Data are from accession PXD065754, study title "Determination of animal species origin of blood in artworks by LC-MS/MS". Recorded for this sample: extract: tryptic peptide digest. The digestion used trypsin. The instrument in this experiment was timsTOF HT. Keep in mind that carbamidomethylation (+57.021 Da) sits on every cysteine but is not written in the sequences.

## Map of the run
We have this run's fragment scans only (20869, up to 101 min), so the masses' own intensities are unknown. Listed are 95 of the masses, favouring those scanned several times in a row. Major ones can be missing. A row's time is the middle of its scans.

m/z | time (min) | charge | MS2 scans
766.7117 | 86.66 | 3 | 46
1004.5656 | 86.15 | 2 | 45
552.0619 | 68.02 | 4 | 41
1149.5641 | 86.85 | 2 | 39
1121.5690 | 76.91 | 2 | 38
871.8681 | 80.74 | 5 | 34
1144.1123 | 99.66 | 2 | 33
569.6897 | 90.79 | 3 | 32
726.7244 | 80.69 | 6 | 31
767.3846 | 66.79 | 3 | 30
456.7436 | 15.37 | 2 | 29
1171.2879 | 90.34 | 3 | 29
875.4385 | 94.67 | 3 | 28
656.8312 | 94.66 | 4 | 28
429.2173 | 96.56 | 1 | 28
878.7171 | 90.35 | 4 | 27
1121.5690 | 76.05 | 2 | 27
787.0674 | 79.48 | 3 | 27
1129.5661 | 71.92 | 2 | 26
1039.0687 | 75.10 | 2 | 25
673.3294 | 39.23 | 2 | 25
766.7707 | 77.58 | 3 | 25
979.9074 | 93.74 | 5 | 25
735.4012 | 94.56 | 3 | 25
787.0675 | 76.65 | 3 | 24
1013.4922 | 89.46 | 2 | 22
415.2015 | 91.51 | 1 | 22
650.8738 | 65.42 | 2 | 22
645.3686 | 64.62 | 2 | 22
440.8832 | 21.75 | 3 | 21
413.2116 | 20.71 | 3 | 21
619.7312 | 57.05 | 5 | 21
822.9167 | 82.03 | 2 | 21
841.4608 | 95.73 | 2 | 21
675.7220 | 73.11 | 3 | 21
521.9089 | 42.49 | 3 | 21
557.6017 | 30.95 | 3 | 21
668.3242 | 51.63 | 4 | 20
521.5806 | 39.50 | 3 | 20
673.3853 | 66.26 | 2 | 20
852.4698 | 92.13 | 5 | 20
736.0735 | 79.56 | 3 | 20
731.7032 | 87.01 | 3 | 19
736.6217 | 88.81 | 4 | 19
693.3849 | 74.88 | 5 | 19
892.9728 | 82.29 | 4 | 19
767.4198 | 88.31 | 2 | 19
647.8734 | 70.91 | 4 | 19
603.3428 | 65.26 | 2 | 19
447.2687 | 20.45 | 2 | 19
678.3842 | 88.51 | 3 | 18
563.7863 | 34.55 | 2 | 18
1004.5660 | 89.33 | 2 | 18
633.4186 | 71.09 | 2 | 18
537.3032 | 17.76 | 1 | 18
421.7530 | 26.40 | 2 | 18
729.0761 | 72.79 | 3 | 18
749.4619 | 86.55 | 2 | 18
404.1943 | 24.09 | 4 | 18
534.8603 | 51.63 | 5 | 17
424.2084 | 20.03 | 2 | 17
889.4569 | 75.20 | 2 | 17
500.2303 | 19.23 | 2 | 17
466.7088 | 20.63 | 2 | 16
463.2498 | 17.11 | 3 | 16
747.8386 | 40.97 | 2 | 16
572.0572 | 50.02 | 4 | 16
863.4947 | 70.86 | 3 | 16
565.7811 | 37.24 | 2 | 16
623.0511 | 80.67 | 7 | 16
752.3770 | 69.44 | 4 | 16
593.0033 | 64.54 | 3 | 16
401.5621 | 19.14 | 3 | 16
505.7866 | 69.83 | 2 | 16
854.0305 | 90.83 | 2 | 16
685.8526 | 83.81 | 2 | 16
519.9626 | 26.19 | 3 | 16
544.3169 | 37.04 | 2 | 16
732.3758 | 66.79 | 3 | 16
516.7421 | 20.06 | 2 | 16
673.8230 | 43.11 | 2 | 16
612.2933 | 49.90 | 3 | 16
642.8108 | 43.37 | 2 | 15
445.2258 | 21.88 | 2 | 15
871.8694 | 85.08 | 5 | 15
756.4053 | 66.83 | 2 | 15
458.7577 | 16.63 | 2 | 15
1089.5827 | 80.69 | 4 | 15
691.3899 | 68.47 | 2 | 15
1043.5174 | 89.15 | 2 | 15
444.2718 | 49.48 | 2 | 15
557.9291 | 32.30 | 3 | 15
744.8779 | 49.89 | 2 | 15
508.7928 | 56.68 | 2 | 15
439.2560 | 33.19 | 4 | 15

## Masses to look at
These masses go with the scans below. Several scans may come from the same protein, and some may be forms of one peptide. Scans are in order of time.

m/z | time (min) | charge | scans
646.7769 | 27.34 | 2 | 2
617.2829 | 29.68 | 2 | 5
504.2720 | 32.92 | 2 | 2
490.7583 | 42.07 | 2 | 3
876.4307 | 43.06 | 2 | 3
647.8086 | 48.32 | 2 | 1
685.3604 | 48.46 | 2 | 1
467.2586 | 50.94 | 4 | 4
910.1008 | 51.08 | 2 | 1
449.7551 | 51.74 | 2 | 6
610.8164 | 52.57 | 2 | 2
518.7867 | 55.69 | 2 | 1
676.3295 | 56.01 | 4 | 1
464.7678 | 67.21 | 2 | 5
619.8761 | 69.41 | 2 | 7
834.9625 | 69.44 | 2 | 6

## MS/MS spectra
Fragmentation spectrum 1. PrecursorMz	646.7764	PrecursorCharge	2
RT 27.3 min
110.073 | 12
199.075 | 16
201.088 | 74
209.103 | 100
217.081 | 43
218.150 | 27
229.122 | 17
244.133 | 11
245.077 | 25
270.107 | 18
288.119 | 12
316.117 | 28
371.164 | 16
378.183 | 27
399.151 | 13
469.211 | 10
Call: AEDTATYYCAK (confidence 90%)
Ion assignments:
218.150 y2
378.183 y3
201.088 b2
316.117 b3
399.151 b4-H2O
288.119 a3
217.081 internal DT
245.077 internal ED

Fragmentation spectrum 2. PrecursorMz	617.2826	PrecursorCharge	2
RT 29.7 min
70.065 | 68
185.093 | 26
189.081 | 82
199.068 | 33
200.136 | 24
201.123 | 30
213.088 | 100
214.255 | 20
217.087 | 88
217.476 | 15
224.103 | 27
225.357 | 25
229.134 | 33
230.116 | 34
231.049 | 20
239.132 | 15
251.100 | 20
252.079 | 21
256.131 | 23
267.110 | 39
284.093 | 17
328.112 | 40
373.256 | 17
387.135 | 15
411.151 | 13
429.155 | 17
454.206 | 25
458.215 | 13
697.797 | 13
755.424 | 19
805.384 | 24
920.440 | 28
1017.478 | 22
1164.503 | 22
Call: DTPDDTDTVVR (confidence 75%)
Ion assignments:
373.256 y3
920.440 y8
1017.478 y9
429.155 b4
199.068 b2-H2O
411.151 b4-H2O
70.065 Imm-P

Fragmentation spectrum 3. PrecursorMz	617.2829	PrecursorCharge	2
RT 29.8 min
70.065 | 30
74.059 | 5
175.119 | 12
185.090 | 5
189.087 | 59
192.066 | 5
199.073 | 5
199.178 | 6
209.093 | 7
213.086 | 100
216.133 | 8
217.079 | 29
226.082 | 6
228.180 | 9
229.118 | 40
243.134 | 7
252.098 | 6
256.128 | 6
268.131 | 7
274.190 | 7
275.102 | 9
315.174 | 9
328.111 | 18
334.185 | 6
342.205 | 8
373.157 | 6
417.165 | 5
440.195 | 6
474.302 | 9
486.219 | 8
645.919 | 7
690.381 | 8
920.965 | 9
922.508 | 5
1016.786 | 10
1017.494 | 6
Call: DTPDDTDTVVR (confidence 99%)
Ion assignments:
175.119 y1
274.190 y2
474.302 y4
690.381 y6
1017.494 y9
217.079 b2
199.073 b2-H2O
189.087 a2
70.065 Imm-P

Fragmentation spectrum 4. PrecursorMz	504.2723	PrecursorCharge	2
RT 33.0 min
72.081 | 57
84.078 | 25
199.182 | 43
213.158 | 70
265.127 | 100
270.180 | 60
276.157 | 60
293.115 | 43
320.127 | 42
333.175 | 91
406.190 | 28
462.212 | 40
Call: AVVLYEGEK (confidence 95%)
Ion assignments:
276.157 y2
333.175 y3
462.212 y4
270.180 b3
213.158 internal VL
293.115 internal YE
72.081 Imm-V

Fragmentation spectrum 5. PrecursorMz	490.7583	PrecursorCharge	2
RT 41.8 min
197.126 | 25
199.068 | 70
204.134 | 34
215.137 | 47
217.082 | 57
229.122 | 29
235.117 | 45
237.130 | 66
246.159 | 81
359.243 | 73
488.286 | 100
Call: ESYLELAR (confidence 90%)
Ion assignments:
246.159 y2
359.243 y3
488.286 y4
217.082 b2
199.068 b2-H2O

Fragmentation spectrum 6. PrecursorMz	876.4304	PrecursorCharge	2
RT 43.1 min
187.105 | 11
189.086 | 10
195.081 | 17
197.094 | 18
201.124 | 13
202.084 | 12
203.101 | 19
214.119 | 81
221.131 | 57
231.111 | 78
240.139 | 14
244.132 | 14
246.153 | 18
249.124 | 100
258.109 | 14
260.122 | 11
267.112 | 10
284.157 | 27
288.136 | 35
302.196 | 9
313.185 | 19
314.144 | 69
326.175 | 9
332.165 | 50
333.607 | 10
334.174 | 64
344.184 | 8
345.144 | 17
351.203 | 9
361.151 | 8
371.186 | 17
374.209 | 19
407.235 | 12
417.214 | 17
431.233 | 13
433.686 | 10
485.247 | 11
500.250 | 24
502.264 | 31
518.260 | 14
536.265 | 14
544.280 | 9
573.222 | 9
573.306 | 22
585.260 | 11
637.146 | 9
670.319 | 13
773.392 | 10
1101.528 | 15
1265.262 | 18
Call: SVFTTVQESEAAQQAR (confidence 99%)
Ion assignments:
246.153 y2
374.209 y3
502.264 y4
573.306 y5
773.392 y7
187.105 b2
334.174 b3
536.265 b5
485.247 y4-NH3
417.214 b4-H2O
518.260 b5-H2O

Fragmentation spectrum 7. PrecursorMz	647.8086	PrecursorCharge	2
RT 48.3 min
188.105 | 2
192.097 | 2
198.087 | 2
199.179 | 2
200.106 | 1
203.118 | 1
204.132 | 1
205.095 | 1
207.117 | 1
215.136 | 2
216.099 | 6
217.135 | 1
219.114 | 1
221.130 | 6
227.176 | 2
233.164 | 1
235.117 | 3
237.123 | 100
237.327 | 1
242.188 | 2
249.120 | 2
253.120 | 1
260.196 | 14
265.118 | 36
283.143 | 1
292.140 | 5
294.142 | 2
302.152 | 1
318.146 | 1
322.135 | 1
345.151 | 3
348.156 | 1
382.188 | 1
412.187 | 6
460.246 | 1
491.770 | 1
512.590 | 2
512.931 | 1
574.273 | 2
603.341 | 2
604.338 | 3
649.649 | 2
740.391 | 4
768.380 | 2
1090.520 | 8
Call: FGPSCTEDLLR (confidence 90%)
Ion assignments:
1090.520 y9
574.273 y10(2+)
205.095 b2
302.152 b3

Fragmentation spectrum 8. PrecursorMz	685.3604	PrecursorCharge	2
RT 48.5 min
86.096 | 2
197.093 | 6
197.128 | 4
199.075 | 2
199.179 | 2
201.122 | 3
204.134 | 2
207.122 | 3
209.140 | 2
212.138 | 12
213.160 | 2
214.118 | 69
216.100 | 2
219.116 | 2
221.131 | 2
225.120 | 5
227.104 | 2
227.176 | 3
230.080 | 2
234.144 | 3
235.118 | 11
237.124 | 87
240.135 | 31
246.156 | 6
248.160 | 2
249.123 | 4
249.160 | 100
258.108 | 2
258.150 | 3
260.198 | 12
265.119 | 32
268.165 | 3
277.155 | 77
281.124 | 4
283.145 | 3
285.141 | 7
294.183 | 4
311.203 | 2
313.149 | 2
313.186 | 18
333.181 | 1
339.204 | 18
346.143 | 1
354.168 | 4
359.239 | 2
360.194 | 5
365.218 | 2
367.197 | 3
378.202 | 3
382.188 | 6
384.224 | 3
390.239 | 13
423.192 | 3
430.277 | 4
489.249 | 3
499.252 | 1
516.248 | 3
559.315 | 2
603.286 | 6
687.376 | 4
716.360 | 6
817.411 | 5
Call: IYLYTLNENAR (confidence 99%)
Ion assignments:
246.156 y2
360.194 y3
489.249 y4
603.286 y5
716.360 y6
817.411 y7
277.155 b2
390.239 b3
249.160 a2
378.202 internal LYT
86.096 Imm-L/I

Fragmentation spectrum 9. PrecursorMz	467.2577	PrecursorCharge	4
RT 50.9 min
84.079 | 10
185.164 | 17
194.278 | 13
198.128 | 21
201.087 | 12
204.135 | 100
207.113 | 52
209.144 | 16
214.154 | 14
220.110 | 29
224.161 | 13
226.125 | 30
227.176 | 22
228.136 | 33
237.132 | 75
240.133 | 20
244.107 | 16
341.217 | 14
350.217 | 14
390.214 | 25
Call: unknown

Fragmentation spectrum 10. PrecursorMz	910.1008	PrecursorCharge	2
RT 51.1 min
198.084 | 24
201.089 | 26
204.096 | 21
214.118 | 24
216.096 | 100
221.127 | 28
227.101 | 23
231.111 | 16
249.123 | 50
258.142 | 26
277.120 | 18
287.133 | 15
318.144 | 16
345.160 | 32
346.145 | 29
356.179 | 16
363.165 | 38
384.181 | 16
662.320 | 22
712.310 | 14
Call: GAGTPLLLRLSLLLLLR (confidence 55%)
Ion assignments:
287.133 b4
384.181 b5

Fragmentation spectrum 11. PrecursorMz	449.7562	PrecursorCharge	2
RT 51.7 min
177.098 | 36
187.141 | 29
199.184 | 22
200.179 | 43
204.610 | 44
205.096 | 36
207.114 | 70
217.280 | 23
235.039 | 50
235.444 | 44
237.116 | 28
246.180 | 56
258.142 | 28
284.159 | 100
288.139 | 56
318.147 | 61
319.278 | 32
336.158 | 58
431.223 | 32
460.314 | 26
Call: GFFSTLVK (confidence 90%)
Ion assignments:
246.180 y2
460.314 y4
205.096 b2

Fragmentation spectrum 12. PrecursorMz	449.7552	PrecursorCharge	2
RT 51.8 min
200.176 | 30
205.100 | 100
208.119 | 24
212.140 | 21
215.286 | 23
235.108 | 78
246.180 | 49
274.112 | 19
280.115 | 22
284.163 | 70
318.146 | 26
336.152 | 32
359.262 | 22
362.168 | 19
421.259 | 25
Call: GFFSTLVK (confidence 90%)
Ion assignments:
246.180 y2
359.262 y3
205.100 b2

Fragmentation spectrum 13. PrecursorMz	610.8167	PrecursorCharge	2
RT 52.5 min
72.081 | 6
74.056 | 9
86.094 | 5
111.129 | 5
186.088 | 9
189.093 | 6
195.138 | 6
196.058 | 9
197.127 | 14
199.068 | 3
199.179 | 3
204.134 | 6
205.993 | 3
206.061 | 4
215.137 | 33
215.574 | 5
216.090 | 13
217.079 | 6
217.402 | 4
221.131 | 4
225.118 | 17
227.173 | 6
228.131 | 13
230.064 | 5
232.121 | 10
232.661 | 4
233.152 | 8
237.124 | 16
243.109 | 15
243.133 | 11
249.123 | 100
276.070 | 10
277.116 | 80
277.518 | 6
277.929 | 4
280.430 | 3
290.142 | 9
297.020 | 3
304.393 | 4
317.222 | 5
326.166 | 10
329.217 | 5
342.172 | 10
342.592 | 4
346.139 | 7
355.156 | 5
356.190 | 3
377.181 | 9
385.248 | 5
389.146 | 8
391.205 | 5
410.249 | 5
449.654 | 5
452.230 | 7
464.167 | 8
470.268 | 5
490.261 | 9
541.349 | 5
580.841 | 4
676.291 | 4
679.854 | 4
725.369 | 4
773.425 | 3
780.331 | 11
Call: FEINQVLSDR (confidence 90%)
Ion assignments:
290.142 y2
377.181 y3
490.261 y4
277.116 b2
249.123 a2
356.190 internal INQ
72.081 Imm-V
86.094 Imm-L/I

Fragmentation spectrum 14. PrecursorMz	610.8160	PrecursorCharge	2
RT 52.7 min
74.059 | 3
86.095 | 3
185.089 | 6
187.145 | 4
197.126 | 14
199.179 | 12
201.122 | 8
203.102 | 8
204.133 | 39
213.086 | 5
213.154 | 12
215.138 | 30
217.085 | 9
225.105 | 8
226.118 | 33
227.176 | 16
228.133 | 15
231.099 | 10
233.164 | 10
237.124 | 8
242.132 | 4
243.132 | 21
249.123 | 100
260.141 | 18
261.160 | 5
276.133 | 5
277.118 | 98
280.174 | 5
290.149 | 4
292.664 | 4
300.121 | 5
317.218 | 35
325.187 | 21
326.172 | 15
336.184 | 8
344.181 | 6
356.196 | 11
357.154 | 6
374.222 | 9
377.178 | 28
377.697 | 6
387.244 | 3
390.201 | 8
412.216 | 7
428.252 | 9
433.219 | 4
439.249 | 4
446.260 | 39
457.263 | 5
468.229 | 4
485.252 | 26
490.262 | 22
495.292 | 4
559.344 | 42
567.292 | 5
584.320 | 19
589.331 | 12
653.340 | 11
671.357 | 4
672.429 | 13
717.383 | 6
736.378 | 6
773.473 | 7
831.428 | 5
The same precursor as scan 13 and at about the same time. Shared peaks include scan 13's b2, y2, y3 and y4.
Call: FEINQVLSDR (confidence 99%)
Ion assignments:
290.149 y2
377.178 y3
490.262 y4
589.331 y5
717.383 y6
831.428 y7
277.118 b2
390.201 b3
249.123 a2
356.196 internal INQ
428.252 internal QVLS
86.095 Imm-L/I

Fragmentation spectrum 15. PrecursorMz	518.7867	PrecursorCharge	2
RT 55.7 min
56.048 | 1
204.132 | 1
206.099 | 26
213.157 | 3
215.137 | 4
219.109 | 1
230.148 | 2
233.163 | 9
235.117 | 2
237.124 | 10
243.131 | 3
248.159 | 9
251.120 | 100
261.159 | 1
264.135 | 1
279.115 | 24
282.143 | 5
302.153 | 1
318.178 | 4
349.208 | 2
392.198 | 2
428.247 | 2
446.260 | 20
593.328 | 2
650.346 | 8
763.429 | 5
Call: VLSSFGEAVK (confidence 90%)
Ion assignments:
446.260 y4
650.346 y6
213.157 b2
428.247 y4-H2O

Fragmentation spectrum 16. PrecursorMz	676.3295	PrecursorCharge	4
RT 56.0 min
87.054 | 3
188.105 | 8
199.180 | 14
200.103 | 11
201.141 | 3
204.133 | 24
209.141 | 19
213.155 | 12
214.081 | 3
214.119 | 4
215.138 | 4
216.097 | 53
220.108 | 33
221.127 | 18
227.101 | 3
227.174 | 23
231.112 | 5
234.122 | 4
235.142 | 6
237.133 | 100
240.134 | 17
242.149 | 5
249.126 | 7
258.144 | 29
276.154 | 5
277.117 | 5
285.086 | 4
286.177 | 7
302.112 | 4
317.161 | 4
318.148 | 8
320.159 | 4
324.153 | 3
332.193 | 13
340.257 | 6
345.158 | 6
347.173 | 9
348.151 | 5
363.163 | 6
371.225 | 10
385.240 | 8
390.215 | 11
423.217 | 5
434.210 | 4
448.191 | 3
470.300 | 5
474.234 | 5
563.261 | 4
Call: no peptide assigned

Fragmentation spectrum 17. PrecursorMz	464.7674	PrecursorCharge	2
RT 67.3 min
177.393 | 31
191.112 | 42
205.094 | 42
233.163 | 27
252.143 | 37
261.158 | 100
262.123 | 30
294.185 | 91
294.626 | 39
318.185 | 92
Call: not identified

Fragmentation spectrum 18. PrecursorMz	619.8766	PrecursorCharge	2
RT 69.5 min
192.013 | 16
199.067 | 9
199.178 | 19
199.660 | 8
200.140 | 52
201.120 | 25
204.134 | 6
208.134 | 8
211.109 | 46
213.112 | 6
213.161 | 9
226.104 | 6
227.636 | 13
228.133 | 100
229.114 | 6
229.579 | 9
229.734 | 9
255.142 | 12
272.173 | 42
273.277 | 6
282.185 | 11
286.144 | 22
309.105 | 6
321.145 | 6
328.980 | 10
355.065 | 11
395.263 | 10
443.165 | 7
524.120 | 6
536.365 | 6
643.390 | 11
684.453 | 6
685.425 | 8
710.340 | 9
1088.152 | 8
Call: LNLDVSVLLPR (confidence 25%)
Ion assignments:
272.173 y2
684.453 y6
228.133 b2
255.142 y2-NH3
211.109 b2-NH3
200.140 a2
213.161 internal VL

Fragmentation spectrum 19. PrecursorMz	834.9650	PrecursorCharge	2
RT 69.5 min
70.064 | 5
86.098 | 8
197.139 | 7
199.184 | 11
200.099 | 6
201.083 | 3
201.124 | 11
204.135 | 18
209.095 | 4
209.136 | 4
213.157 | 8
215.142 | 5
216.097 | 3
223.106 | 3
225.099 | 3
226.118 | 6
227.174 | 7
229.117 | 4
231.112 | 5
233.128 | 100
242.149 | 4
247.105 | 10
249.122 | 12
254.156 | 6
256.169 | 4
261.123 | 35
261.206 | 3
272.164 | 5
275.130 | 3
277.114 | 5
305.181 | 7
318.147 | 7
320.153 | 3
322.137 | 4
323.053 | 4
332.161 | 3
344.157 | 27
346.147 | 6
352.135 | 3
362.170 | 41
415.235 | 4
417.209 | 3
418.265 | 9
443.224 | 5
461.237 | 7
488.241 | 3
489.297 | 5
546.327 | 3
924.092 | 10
Call: PYTVALTSYALALTGK (confidence 80%)
Ion assignments:
204.135 y2
305.181 y3
418.265 y4
489.297 y5
261.123 b2
362.170 b3
461.237 b4
344.157 b3-H2O
443.224 b4-H2O
233.128 a2
201.124 internal TV
322.137 internal SYA
70.064 Imm-P
86.098 Imm-L/I

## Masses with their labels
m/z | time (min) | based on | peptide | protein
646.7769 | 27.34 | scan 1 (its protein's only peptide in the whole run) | AEDTATYYCAK | Ig-like domain-containing protein (A0A8B9E431) (rests on one peptide)
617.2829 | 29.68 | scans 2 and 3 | DTPDDTDTVVR | Apolipoprotein C-III (A0A8B9IMQ2)
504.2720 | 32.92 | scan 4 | AVVLYEGEK | APOH
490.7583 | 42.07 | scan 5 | ESYLELAR | Complement C3 (A0A8B9E180)
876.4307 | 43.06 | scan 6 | SVFTTVQESEAAQQAR | Apolipoprotein C-III (A0A8B9IMQ2)
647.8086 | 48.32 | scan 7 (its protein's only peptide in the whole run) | FGPSCTEDLLR | Guanine deaminase (A0A8B9E8E4) (rests on one peptide)
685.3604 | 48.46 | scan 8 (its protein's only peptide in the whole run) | IYLYTLNENAR | FN1 (rests on one peptide)
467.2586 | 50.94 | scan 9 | unknown | -
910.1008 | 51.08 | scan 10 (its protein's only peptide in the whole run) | GAGTPLLLRLSLLLLLR (uncertain) | Colony stimulating factor 3 receptor (A0A8B9IFL3), if the peptide is right (rests on one peptide)
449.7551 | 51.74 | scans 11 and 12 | GFFSTLVK | APOH
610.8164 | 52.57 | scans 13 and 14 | FEINQVLSDR | Complement C3 (A0A8B9E180)
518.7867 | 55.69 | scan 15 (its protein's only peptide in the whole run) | VLSSFGEAVK | HBE (or a close relative) (rests on one peptide)
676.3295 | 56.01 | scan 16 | unknown | -
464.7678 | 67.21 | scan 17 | unknown | -
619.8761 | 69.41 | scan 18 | LNLDVSVLLPR (only a guess) | Complement C3 (A0A8B9E180), if the peptide is right
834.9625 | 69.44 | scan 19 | PYTVALTSYALALTGK (uncertain) | Complement C3 (A0A8B9E180), if the peptide is right

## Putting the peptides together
- Scans 3 and 6: 2 peptides of Apolipoprotein C-III (A0A8B9IMQ2). These scans cover residues 46-56 and 71-86 of its 117 residues. Scan 2 may belong here too.
- Scans 4, 11 and 12: 2 peptides of Beta-2-glycoprotein 1 (APOH, A0A8B9D4V1). These scans cover residues 271-279 and 330-337 of its 350 residues.
- Scans 5, 13 and 14: 2 peptides of Complement C3 (A0A8B9E180). These scans cover residues 728-735 and 1416-1425 of its 1648 residues. Scans 18 and 19 may belong here too.